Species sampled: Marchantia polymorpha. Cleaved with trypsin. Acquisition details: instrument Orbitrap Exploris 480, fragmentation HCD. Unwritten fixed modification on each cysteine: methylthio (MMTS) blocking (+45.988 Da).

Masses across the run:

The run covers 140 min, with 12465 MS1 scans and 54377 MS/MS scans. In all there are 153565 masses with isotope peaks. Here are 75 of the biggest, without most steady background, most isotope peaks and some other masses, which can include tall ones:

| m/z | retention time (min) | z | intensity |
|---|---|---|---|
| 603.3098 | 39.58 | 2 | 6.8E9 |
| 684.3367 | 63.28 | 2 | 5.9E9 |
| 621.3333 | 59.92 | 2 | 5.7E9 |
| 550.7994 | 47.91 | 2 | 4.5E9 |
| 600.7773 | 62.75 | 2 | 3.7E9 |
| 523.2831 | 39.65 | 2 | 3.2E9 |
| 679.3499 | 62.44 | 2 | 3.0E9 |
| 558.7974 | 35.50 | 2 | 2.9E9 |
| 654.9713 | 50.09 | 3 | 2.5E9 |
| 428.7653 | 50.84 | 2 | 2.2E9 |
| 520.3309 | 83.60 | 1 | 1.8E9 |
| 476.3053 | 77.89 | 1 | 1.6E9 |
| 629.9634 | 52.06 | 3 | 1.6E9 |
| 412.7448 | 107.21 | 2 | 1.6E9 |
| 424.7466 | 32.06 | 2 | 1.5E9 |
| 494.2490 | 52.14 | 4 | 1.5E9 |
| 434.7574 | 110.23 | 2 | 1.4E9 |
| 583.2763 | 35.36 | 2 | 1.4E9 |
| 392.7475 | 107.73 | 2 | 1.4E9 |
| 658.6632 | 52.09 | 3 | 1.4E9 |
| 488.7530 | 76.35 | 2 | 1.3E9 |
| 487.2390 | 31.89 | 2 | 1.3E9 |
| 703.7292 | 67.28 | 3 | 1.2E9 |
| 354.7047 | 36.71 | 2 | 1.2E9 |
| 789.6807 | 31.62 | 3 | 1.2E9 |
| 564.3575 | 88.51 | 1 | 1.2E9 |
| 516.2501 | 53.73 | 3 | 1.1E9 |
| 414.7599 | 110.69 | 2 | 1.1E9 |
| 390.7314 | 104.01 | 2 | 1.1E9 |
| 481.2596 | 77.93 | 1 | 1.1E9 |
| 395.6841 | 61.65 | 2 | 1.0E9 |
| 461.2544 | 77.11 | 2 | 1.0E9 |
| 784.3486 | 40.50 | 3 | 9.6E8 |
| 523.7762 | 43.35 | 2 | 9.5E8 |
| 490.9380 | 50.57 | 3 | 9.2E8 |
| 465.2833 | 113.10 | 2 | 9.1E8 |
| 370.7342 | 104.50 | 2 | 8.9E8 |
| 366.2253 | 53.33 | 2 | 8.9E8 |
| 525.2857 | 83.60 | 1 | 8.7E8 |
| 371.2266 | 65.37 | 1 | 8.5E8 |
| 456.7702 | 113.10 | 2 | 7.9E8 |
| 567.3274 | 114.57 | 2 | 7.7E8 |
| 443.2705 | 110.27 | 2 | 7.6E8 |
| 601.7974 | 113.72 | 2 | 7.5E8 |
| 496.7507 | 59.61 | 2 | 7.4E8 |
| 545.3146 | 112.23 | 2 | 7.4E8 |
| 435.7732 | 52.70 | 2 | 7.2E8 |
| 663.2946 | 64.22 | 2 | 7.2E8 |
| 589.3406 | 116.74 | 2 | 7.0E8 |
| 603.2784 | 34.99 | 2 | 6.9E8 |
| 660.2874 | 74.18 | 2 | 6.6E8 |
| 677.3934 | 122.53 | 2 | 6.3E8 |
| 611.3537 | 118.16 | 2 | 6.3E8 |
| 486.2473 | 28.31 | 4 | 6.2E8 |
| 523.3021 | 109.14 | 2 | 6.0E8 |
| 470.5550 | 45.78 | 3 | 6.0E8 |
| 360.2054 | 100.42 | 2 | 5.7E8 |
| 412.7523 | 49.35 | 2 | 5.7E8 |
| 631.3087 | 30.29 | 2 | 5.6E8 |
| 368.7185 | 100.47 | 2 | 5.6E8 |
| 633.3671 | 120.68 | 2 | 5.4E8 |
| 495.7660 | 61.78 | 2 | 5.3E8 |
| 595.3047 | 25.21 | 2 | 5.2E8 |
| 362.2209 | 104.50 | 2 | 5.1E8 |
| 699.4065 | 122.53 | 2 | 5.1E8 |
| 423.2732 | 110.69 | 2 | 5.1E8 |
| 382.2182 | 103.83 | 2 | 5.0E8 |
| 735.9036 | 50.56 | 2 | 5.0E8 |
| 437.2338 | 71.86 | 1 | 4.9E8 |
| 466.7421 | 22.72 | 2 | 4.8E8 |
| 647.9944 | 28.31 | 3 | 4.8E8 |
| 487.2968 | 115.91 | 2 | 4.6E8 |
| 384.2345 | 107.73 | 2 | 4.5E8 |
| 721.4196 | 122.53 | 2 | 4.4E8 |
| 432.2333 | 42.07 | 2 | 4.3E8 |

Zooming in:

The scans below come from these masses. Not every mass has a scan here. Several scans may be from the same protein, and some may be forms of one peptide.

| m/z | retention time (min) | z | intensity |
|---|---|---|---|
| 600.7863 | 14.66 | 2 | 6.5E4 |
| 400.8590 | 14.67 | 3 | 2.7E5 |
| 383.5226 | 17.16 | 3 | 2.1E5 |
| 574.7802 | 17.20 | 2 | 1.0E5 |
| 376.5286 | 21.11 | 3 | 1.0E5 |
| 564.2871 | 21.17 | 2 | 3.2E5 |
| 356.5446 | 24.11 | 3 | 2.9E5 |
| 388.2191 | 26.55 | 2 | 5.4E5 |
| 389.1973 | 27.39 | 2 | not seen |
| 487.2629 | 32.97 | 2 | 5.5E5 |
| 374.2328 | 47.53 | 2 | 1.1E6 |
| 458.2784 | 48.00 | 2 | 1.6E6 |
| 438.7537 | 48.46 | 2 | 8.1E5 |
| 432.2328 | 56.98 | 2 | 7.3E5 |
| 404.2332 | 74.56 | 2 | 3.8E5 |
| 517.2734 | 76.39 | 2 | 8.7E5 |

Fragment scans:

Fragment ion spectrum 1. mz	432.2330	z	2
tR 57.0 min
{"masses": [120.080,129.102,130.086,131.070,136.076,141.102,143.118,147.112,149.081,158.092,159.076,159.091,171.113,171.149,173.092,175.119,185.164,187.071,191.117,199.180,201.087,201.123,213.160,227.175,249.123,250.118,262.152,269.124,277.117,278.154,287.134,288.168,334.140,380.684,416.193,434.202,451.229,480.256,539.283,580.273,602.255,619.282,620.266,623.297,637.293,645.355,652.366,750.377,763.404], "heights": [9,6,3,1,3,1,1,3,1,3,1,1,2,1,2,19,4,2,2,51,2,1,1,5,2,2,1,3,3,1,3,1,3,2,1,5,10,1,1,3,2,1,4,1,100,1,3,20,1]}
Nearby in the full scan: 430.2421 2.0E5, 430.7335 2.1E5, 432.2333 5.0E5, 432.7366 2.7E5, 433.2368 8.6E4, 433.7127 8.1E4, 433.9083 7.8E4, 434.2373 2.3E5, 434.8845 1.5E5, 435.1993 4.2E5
ID: LIGEFER
Match confidence: 80%
Other contenders: ILGEFER (confidence 15%)
Leucine and isoleucine cannot be told apart here.
Fragment annotation (top candidate): 120.08 (immonium F) | 143.12 (IG-CO internal) | 158.09 (y1-NH3) | 159.08 (GE-CO internal) | 171.11 (IG internal) | 175.12 (y1) | 187.07 (GE internal) | 199.18 (a2) | 227.18 (b2) | 249.12 (EF-CO internal) | 277.12 (EF internal) | 287.13 (y2-NH3) | 334.14 (GEF internal) | 434.20 (y3-NH3) | 451.23 (y3) | 580.27 (y4) | 619.28 (y5-H2O) | 620.27 (y5-NH3) | 637.29 (y5) | 750.38 (y6)

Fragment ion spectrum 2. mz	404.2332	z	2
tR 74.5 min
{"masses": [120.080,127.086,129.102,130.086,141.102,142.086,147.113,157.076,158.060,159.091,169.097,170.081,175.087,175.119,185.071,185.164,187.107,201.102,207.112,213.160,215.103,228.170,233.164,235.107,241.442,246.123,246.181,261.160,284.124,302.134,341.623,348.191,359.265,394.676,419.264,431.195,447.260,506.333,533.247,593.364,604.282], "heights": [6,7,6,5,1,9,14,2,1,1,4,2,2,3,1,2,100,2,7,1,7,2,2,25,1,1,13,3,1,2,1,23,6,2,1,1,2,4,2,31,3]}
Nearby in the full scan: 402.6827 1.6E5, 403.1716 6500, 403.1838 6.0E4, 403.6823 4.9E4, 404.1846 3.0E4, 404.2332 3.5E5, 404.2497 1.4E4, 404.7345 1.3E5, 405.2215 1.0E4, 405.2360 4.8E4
ID: DVSFLVK
Match confidence: 98%
Other contenders: none
Fragment annotation: 120.08 (immonium F) | 129.10 (y1-H2O) | 130.09 (y1-NH3) | 147.11 (y1) | 185.16 (LV-CO internal) | 187.11 (a2) | 207.11 (SF-CO internal) | 213.16 (LV internal) | 215.10 (b2) | 228.17 (y2-H2O) | 233.16 (FL-CO internal) | 235.11 (SF internal) | 246.18 (y2) | 261.16 (FL internal) | 284.12 (b3-H2O) | 302.13 (b3) | 348.19 (SFL internal) | 359.27 (y3) | 431.20 (b4-H2O) | 447.26 (VSFL internal) | 506.33 (y4) | 593.36 (y5)

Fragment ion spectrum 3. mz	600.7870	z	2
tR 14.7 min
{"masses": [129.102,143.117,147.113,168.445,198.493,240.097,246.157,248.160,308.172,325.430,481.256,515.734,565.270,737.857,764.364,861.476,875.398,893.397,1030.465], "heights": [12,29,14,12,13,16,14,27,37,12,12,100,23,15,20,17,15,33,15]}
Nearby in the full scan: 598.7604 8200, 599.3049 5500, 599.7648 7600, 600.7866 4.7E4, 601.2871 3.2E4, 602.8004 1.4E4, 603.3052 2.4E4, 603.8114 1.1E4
ID: AVHEQEMQTK
Match confidence: 99%
Other contenders: none
Fragment annotation: 129.10 (y1-H2O) | 143.12 (a2) | 147.11 (y1) | 248.16 (y2) | 308.17 (b3) | 515.73 (y8²⁺) | 565.27 (b5) | 764.36 (y6) | 875.40 (y7-H2O) | 893.40 (y7) | 1030.47 (y8)

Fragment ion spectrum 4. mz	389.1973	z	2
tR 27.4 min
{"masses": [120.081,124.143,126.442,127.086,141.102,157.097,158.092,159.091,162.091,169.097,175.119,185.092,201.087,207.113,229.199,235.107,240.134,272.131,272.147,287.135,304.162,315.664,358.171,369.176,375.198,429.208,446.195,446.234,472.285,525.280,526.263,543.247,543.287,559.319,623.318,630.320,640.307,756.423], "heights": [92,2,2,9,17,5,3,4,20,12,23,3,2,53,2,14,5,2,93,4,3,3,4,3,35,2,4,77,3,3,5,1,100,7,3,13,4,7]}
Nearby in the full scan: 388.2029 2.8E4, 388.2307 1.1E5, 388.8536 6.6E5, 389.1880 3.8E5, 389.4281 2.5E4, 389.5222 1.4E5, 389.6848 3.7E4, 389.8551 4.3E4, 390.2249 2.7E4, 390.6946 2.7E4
ID: FSPAAER
Match confidence: 99%
Other contenders: none
Fragment annotation: 120.08 (immonium F) | 141.10 (PA-CO internal) | 157.10 (SP-CO internal) | 158.09 (y1-NH3) | 169.10 (PA internal) | 175.12 (y1) | 185.09 (SP internal) | 201.09 (AE internal) | 207.11 (a2) | 235.11 (b2) | 240.13 (PAA internal) | 272.15 (y5²⁺) | 287.14 (y2-NH3) | 304.16 (y2) | 315.66 (y6²⁺) | 358.17 (y3-NH3) | 369.18 (PAAE internal) | 375.20 (y3) | 429.21 (y4-NH3) | 446.23 (y4) | 525.28 (y5-H2O) | 526.26 (y5-NH3) | 543.29 (y5) | 630.32 (y6)

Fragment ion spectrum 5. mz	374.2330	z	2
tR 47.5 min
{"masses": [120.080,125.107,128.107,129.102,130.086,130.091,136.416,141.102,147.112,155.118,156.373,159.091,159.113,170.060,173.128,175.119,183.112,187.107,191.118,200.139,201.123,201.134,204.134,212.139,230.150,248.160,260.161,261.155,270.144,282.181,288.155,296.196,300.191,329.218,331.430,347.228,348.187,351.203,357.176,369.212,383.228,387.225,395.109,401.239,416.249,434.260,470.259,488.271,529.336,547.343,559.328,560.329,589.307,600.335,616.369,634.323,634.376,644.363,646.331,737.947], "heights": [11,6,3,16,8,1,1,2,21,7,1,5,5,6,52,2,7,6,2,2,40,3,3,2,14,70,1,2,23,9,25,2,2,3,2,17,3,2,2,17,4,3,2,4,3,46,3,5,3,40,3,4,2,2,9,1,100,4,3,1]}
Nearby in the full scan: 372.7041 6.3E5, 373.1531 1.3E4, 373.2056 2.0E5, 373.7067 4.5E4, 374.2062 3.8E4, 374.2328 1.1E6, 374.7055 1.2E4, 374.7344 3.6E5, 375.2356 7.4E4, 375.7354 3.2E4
ID: LSLSVTK
Match confidence: 98%
Other contenders: none
Fragment annotation: 129.10 (y1-H2O) | 130.09 (y1-NH3) | 147.11 (y1) | 159.11 (SV-CO internal) | 173.13 (a2) | 183.11 (b2-H2O) | 187.11 (SV internal) | 201.12 (b2) | 230.15 (y2-H2O) | 248.16 (y2) | 270.14 (SLS-H2O internal) | 282.18 (LSV-H2O internal) | 288.16 (SLS internal) | 296.20 (b3-H2O) | 300.19 (LSV internal) | 329.22 (y3-H2O) | 347.23 (y3) | 383.23 (b4-H2O) | 387.23 (SLSV internal) | 401.24 (b4) | 416.25 (y4-H2O) | 434.26 (y4) | 529.34 (y5-H2O) | 547.34 (y5) | 616.37 (y6-H2O) | 634.38 (y6)

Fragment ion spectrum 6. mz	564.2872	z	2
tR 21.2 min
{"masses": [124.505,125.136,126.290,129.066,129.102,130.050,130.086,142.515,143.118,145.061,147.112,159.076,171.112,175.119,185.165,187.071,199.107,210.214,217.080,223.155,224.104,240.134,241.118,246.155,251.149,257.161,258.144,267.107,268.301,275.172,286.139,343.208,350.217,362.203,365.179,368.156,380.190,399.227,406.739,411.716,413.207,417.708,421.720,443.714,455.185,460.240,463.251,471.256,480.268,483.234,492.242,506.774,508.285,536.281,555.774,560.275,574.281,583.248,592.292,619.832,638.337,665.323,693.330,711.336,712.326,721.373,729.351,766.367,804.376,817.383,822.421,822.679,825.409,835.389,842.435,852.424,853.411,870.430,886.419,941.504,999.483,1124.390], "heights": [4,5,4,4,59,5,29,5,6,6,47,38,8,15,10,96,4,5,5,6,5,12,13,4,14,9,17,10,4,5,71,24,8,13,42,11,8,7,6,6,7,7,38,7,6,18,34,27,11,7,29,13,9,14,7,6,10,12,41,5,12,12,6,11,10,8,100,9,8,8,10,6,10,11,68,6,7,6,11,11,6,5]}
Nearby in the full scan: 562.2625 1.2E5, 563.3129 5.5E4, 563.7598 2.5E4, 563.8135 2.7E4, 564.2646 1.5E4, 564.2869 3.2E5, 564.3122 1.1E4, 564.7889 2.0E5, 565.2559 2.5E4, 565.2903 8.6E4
ID: DAVLHETSQK
Match confidence: 99%
Other contenders: none
Fragment annotation: 129.10 (y1-H2O) | 130.09 (y1-NH3) | 143.12 (AV-CO internal) | 147.11 (y1) | 159.08 (a2) | 171.11 (AV internal) | 187.07 (b2) | 223.16 (LH-CO internal) | 251.15 (LH internal) | 257.16 (y2-H2O) | 258.14 (a3) | 267.11 (HE internal) | 275.17 (y2) | 286.14 (b3) | 350.22 (VLH internal) | 362.20 (y3) | 365.18 (y6²⁺) | 368.16 (HET internal) | 380.19 (LHE internal) | 399.23 (b4) | 413.21 (y7-NH3²⁺) | 421.72 (y7²⁺) | 455.19 (HETS internal) | 463.25 (y4) | 471.26 (y8²⁺) | 506.77 (y9²⁺) | 508.29 (a5) | 536.28 (b5) | 555.77 (p-NH3²⁺) | 574.28 (y5-H2O) | 592.29 (y5) | 665.32 (b6) | 711.34 (y6-H2O) | 712.33 (y6-NH3) | 729.35 (y6) | 766.37 (b7) | 825.41 (y7-NH3) | 835.39 (b8-H2O) | 842.44 (y7) | 853.41 (b8) | 941.50 (y8)

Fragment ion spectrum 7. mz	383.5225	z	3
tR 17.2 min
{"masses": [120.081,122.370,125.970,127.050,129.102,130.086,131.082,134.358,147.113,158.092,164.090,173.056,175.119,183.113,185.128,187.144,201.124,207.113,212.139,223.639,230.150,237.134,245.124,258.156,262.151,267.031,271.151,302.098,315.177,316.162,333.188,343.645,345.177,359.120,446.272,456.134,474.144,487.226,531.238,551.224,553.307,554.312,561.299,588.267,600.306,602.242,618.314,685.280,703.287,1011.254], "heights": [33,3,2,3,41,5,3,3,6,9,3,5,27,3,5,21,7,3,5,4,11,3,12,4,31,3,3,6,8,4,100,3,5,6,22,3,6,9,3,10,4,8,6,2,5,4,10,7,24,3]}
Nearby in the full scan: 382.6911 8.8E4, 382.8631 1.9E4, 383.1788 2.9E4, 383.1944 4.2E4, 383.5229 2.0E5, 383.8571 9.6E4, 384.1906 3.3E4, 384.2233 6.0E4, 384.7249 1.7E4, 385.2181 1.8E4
ID: TKDGEGDIASR
Match confidence: 95%
Other contenders: none
Fragment annotation: 158.09 (y1-NH3) | 173.06 (DG internal) | 175.12 (y1) | 185.13 (IA internal) | 212.14 (b2-H2O) | 223.64 (y4²⁺) | 230.15 (b2) | 245.12 (y2-NH3) | 262.15 (y2) | 302.10 (DGE internal) | 315.18 (y3-H2O) | 316.16 (y3-NH3) | 333.19 (y3) | 345.18 (b3) | 359.12 (DGEG internal) | 446.27 (y4) | 531.24 (b5) | 561.30 (y5) | 588.27 (b6) | 600.31 (y6-H2O) | 618.31 (y6) | 685.28 (b7-H2O) | 703.29 (b7)

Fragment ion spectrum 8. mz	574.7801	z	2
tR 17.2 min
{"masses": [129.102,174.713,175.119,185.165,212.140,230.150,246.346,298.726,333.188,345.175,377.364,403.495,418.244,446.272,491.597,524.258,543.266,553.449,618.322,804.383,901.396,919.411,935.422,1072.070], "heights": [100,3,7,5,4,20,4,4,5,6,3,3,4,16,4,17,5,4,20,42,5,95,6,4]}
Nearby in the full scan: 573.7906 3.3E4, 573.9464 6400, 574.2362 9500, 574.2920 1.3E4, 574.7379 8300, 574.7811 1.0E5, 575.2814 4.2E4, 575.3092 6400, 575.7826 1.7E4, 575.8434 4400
The same neutral mass as scan 7, at another charge and at about the same time. The peaks in common include scan 7's b2, b3, y1, y3, y4 and y6.
ID: TKDGEGDIASR
Match confidence: 99%
Other contenders: none
Fragment annotation: 175.12 (y1) | 212.14 (b2-H2O) | 230.15 (b2) | 333.19 (y3) | 345.18 (b3) | 446.27 (y4) | 524.26 (y10²⁺) | 618.32 (y6) | 804.38 (y8) | 901.40 (y9-H2O) | 919.41 (y9)

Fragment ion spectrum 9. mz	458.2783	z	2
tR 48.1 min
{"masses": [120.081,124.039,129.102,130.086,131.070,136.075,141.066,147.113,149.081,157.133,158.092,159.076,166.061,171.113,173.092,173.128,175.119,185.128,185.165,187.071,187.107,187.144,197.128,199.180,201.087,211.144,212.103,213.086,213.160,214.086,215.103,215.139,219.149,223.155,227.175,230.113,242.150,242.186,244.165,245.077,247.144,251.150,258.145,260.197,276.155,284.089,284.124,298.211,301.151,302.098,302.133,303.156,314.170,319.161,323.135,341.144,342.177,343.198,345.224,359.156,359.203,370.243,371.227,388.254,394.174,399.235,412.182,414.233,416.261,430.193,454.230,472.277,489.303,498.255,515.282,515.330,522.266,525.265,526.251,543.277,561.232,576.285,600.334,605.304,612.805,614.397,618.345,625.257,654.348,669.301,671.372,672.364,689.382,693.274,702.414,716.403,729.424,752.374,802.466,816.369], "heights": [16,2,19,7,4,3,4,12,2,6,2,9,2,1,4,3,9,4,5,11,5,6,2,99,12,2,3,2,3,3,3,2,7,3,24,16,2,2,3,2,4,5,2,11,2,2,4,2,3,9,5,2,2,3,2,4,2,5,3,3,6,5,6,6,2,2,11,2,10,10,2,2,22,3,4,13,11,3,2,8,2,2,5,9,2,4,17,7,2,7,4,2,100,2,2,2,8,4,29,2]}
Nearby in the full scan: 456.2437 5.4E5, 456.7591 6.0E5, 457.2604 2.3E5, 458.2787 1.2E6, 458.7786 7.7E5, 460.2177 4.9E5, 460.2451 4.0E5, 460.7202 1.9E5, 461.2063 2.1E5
ID: LLAETQLK
Match confidence: 99%
Other contenders: none
Fragment annotation: 129.10 (y1-H2O) | 130.09 (y1-NH3) | 147.11 (y1) | 157.13 (LA-CO internal) | 173.09 (AE-CO internal) | 185.13 (LA internal) | 199.18 (a2) | 201.09 (AE internal) | 212.10 (TQ-H2O internal) | 227.18 (b2) | 230.11 (TQ internal) | 242.15 (QL internal) | 242.19 (y2-H2O) | 260.20 (y2) | 284.12 (AET-H2O internal) | 298.21 (b3) | 302.13 (AET internal) | 314.17 (LAE internal) | 341.14 (ETQ-H2O internal) | 343.20 (TQL internal) | 359.16 (ETQ internal) | 370.24 (y3-H2O) | 371.23 (y3-NH3) | 388.25 (y3) | 430.19 (AETQ internal) | 472.28 (y4-NH3) | 489.30 (y4) | 600.33 (y5-H2O) | 618.35 (y5) | 671.37 (y6-H2O) | 689.38 (y6) | 802.47 (y7)

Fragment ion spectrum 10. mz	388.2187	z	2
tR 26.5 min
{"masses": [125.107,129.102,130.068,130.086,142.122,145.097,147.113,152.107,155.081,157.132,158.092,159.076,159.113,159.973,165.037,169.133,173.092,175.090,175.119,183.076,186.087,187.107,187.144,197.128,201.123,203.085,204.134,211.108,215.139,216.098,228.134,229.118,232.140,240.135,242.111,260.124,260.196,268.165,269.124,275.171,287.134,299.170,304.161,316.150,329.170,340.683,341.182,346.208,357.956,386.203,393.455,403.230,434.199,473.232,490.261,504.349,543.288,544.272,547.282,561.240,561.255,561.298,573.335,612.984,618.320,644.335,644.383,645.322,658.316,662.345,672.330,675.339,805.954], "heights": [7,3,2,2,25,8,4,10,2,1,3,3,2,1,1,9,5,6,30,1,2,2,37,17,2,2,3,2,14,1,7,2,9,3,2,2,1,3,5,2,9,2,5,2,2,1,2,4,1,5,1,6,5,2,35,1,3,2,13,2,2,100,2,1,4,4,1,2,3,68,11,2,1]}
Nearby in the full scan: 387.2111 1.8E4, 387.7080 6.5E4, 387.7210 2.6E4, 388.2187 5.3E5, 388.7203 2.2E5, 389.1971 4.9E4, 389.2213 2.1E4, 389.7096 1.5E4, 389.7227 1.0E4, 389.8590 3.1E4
ID: LTASVER
Match confidence: 99%
Other contenders: none
Fragment annotation: 145.10 (TA-CO internal) | 155.08 (TA-H2O internal) | 158.09 (y1-NH3) | 159.08 (AS internal) | 159.11 (SV-CO internal) | 173.09 (TA internal) | 175.12 (y1) | 187.11 (SV internal) | 187.14 (a2) | 197.13 (b2-H2O) | 201.12 (VE-CO internal) | 211.11 (VE-H2O internal) | 215.14 (b2) | 229.12 (VE internal) | 242.11 (TAS-H2O internal) | 260.12 (TAS internal) | 268.17 (b3-H2O) | 287.13 (y2-NH3) | 304.16 (y2) | 316.15 (SVE internal) | 386.20 (y3-NH3) | 403.23 (y3) | 473.23 (y4-NH3) | 490.26 (y4) | 543.29 (y5-H2O) | 544.27 (y5-NH3) | 561.30 (y5) | 644.34 (y6-H2O) | 645.32 (y6-NH3) | 662.35 (y6)

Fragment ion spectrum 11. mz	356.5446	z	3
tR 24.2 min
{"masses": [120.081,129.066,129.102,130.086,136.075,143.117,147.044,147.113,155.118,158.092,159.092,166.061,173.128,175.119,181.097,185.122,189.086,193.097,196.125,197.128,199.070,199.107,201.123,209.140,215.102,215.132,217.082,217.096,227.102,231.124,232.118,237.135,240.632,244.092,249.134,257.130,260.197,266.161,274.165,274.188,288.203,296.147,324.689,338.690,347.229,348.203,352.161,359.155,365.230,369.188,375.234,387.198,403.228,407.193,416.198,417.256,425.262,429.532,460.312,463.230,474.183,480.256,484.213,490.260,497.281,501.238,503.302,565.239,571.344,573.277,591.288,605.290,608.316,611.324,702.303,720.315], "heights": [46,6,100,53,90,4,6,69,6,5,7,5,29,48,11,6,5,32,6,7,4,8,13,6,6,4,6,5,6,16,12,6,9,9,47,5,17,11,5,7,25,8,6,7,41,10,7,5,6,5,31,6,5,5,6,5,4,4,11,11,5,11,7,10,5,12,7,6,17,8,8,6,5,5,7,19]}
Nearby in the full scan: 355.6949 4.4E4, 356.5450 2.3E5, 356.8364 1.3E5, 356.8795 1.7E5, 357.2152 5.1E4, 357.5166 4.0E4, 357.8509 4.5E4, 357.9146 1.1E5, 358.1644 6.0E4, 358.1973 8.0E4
ID: KHVDQLSLK
Match confidence: 99%
Other contenders: none
Fragment annotation: 129.10 (y1-H2O) | 130.09 (y1-NH3) | 147.11 (y1) | 232.12 (b4-NH3²⁺) | 240.63 (b4²⁺) | 249.13 (b2-NH3) | 260.20 (y2) | 266.16 (b2) | 296.15 (b5-NH3²⁺) | 347.23 (y3) | 348.20 (b3-NH3) | 352.16 (HVD internal) | 365.23 (b3) | 460.31 (y4) | 463.23 (b4-NH3) | 480.26 (b4) | 571.34 (y5-NH3) | 591.29 (b5-NH3) | 608.32 (b5)
Further peaks fit a co-eluting peptide: GYKDDDSIR [z=3] - 175.12 (y1) | 288.20 (y2) | 375.23 (y3) | 490.26 (y4) | 605.29 (y5) | 720.32 (y6)

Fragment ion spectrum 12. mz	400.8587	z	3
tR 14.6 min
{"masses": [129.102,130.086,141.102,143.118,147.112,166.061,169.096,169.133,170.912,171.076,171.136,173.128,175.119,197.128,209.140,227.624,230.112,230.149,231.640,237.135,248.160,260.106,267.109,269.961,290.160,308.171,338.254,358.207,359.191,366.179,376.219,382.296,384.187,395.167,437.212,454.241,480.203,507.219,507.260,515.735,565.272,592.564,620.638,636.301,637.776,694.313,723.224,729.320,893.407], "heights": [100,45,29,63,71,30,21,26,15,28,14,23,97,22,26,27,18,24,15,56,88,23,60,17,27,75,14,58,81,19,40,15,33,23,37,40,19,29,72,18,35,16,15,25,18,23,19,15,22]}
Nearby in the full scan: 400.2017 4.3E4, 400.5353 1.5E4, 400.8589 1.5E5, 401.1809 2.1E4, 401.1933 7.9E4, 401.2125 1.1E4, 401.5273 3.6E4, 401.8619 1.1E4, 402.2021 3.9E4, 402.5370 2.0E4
Same neutral mass as scan 3, at another charge and at about the same time. The peaks in common include scan 3's b3, b5, y1, y2, y7 and y8²⁺.
ID: AVHEQEMQTK
Match confidence: 99%
Other contenders: none
Fragment annotation: 129.10 (y1-H2O) | 130.09 (y1-NH3) | 143.12 (a2) | 147.11 (y1) | 209.14 (VH-CO internal) | 230.11 (QT internal) | 230.15 (y2-H2O) | 237.14 (VH internal) | 248.16 (y2) | 260.11 (MQ internal) | 267.11 (HE internal) | 290.16 (b3-H2O) | 308.17 (b3) | 358.21 (y3-H2O) | 359.19 (y3-NH3) | 366.18 (VHE internal) | 376.22 (y3) | 395.17 (HEQ internal) | 437.21 (b4) | 507.22 (y8-NH3²⁺) | 507.26 (y4) | 515.74 (y8²⁺) | 565.27 (b5) | 636.30 (y5) | 694.31 (b6) | 893.41 (y7)

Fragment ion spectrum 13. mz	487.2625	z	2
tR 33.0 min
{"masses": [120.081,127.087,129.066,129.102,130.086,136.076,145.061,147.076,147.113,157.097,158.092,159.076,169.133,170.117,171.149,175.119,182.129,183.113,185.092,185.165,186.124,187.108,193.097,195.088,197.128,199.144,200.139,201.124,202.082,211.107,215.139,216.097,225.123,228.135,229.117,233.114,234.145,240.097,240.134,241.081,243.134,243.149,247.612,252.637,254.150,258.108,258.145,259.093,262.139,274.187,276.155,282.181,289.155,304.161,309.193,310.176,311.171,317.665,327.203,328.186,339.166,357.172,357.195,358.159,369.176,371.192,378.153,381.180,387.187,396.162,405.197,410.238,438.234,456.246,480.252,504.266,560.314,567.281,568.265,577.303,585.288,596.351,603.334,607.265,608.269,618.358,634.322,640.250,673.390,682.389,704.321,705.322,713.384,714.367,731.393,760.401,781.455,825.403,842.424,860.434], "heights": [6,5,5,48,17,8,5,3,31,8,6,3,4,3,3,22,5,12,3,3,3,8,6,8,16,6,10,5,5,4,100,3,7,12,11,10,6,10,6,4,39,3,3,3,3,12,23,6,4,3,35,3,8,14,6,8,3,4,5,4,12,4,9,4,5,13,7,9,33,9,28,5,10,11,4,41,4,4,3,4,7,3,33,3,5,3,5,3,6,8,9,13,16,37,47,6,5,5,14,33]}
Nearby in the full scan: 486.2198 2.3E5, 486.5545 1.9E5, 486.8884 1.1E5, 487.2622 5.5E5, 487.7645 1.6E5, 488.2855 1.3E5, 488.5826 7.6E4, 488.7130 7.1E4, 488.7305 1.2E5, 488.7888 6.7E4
ID: LEQVVEEK
Match confidence: 99%
Other contenders: none
Fragment annotation: 129.10 (y1-H2O) | 130.09 (y1-NH3) | 147.11 (y1) | 171.15 (VV-CO internal) | 199.14 (VV internal) | 200.14 (QV-CO internal) | 201.12 (VE-CO internal) | 211.11 (VE-H2O internal) | 215.14 (a2) | 225.12 (b2-H2O) | 228.14 (QV internal) | 229.12 (VE internal) | 240.10 (EQ-H2O internal) | 241.08 (EE-H2O internal) | 243.13 (b2) | 252.64 (y4²⁺) | 258.11 (EQ internal) | 258.15 (y2-H2O) | 259.09 (EE internal) | 276.16 (y2) | 310.18 (VVE-H2O internal) | 327.20 (QVV internal) | 328.19 (VVE internal) | 357.20 (y6-H2O²⁺) | 358.16 (VEE internal) | 371.19 (b3) | 387.19 (y3-H2O) | 405.20 (y3) | 456.25 (EQVV internal) | 504.27 (y4) | 603.33 (y5) | 713.38 (y6-H2O) | 714.37 (y6-NH3) | 731.39 (y6) | 842.42 (y7-H2O) | 860.43 (y7)
Further peaks fit a co-eluting peptide: HGNSPM[+15.9949]LPSTDER [z=3] - 175.12 (y1) | 195.09 (b2) | 304.16 (y2) | 396.16 (b4) | 607.27 (y5) | 640.25 (b6) | 704.32 (y6)

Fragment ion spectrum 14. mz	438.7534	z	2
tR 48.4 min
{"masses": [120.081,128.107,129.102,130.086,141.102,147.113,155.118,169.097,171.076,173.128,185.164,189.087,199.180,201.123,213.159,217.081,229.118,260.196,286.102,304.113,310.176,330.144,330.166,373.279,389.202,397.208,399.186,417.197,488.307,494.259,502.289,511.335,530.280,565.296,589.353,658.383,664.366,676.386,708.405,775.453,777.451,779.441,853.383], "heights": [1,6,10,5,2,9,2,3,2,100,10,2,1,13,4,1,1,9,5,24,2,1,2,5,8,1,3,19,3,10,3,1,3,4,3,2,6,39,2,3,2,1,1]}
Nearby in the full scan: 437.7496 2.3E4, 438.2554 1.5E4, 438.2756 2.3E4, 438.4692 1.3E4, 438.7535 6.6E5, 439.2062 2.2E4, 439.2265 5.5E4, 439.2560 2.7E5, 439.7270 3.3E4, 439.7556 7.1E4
ID: TVSTDLIK
Match confidence: 99%
Other contenders: none
Fragment annotation: 129.10 (y1-H2O) | 130.09 (y1-NH3) | 147.11 (y1) | 171.08 (ST-H2O internal) | 173.13 (a2) | 189.09 (ST internal) | 201.12 (b2) | 217.08 (TD internal) | 229.12 (DL internal) | 260.20 (y2) | 286.10 (STD-H2O internal) | 304.11 (STD internal) | 330.17 (TDL internal) | 373.28 (y3) | 389.20 (b4) | 417.20 (STDL internal) | 488.31 (y4) | 589.35 (y5) | 676.39 (y6) | 775.45 (y7)

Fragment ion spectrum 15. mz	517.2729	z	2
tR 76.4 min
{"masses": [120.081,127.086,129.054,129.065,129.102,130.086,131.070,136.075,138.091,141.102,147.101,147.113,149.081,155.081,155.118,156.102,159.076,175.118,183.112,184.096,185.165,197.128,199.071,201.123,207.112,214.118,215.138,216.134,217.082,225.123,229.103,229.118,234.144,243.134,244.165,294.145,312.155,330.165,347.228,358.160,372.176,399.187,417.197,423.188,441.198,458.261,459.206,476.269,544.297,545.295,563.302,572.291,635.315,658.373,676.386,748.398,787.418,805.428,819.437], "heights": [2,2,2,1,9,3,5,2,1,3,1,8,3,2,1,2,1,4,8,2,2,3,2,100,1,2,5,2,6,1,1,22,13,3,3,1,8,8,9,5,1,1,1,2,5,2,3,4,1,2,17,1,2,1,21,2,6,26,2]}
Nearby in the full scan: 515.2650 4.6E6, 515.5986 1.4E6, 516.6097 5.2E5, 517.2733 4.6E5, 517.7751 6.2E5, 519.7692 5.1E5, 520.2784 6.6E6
ID: DLELSELSK
Match confidence: 99%
Other contenders: none
Fragment annotation: 129.10 (y1-H2O) | 130.09 (y1-NH3) | 147.11 (y1) | 199.07 (SE-H2O internal) | 201.12 (a2) | 215.14 (LE-CO internal) | 216.13 (y2-H2O) | 217.08 (SE internal) | 225.12 (LE-H2O internal) | 229.12 (b2) | 234.14 (y2) | 243.13 (LE internal) | 330.17 (a3) | 347.23 (y3) | 358.16 (b3) | 417.20 (SELS internal) | 458.26 (y4-H2O) | 459.21 (ELSE internal) | 476.27 (y4) | 545.30 (y5-H2O) | 563.30 (y5) | 658.37 (y6-H2O) | 676.39 (y6) | 787.42 (y7-H2O) | 805.43 (y7)

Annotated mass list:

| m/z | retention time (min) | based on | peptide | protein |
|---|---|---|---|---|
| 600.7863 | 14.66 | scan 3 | AVHEQEMQTK | Uncharacterized protein (A0A2R6WHG7) |
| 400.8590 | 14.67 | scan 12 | AVHEQEMQTK | Uncharacterized protein (A0A2R6WHG7) |
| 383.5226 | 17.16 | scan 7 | TKDGEGDIASR | Uncharacterized protein (A0A2R6WHG7) |
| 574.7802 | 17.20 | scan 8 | TKDGEGDIASR | Uncharacterized protein (A0A2R6WHG7) |
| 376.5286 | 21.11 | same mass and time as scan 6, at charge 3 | DAVLHETSQK | Uncharacterized protein (A0A2R6WHG7) |
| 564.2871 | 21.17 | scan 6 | DAVLHETSQK | Uncharacterized protein (A0A2R6WHG7) |
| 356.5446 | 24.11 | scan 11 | KHVDQLSLK | Uncharacterized protein (A0A2R6WHG7) |
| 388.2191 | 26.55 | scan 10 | LTASVER | Uncharacterized protein (A0A2R6WHG7) |
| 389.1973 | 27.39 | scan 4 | FSPAAER | Uncharacterized protein (A0A2R6WHG7) |
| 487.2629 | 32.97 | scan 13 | LEQVVEEK | Uncharacterized protein (A0A2R6WHG7) |
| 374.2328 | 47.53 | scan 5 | LSLSVTK | Uncharacterized protein (A0A2R6WHG7) |
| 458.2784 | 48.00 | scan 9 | LLAETQLK | Uncharacterized protein (A0A2R6WHG7) |
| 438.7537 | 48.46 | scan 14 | TVSTDLIK | Uncharacterized protein (A0A2R6WHG7) |
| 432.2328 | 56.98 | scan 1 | LIGEFER (I or L uncertain) | Uncharacterized protein (A0A2R6WHG7) |
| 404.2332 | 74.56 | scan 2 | DVSFLVK | Uncharacterized protein (A0A2R6WHG7) |
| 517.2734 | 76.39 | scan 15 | DLELSELSK | Uncharacterized protein (A0A2R6WHG7) |

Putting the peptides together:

- Scans 1, 2, 3, 4, 5, 6, 7, 8, 9, 10, 11, 12, 13, 14 and 15: 13 peptides of Uncharacterized protein (MARPO_0090s0030, A0A2R6WHG7). These scans cover residues 1381-1391, 1590-1596, 1618-1624, 1757-1763, 1853-1860, 2029-2035, 2062-2071, 2368-2384, 2485-2494, 2534-2541, 2786-2794 and 3339-3345 of its 3466 residues.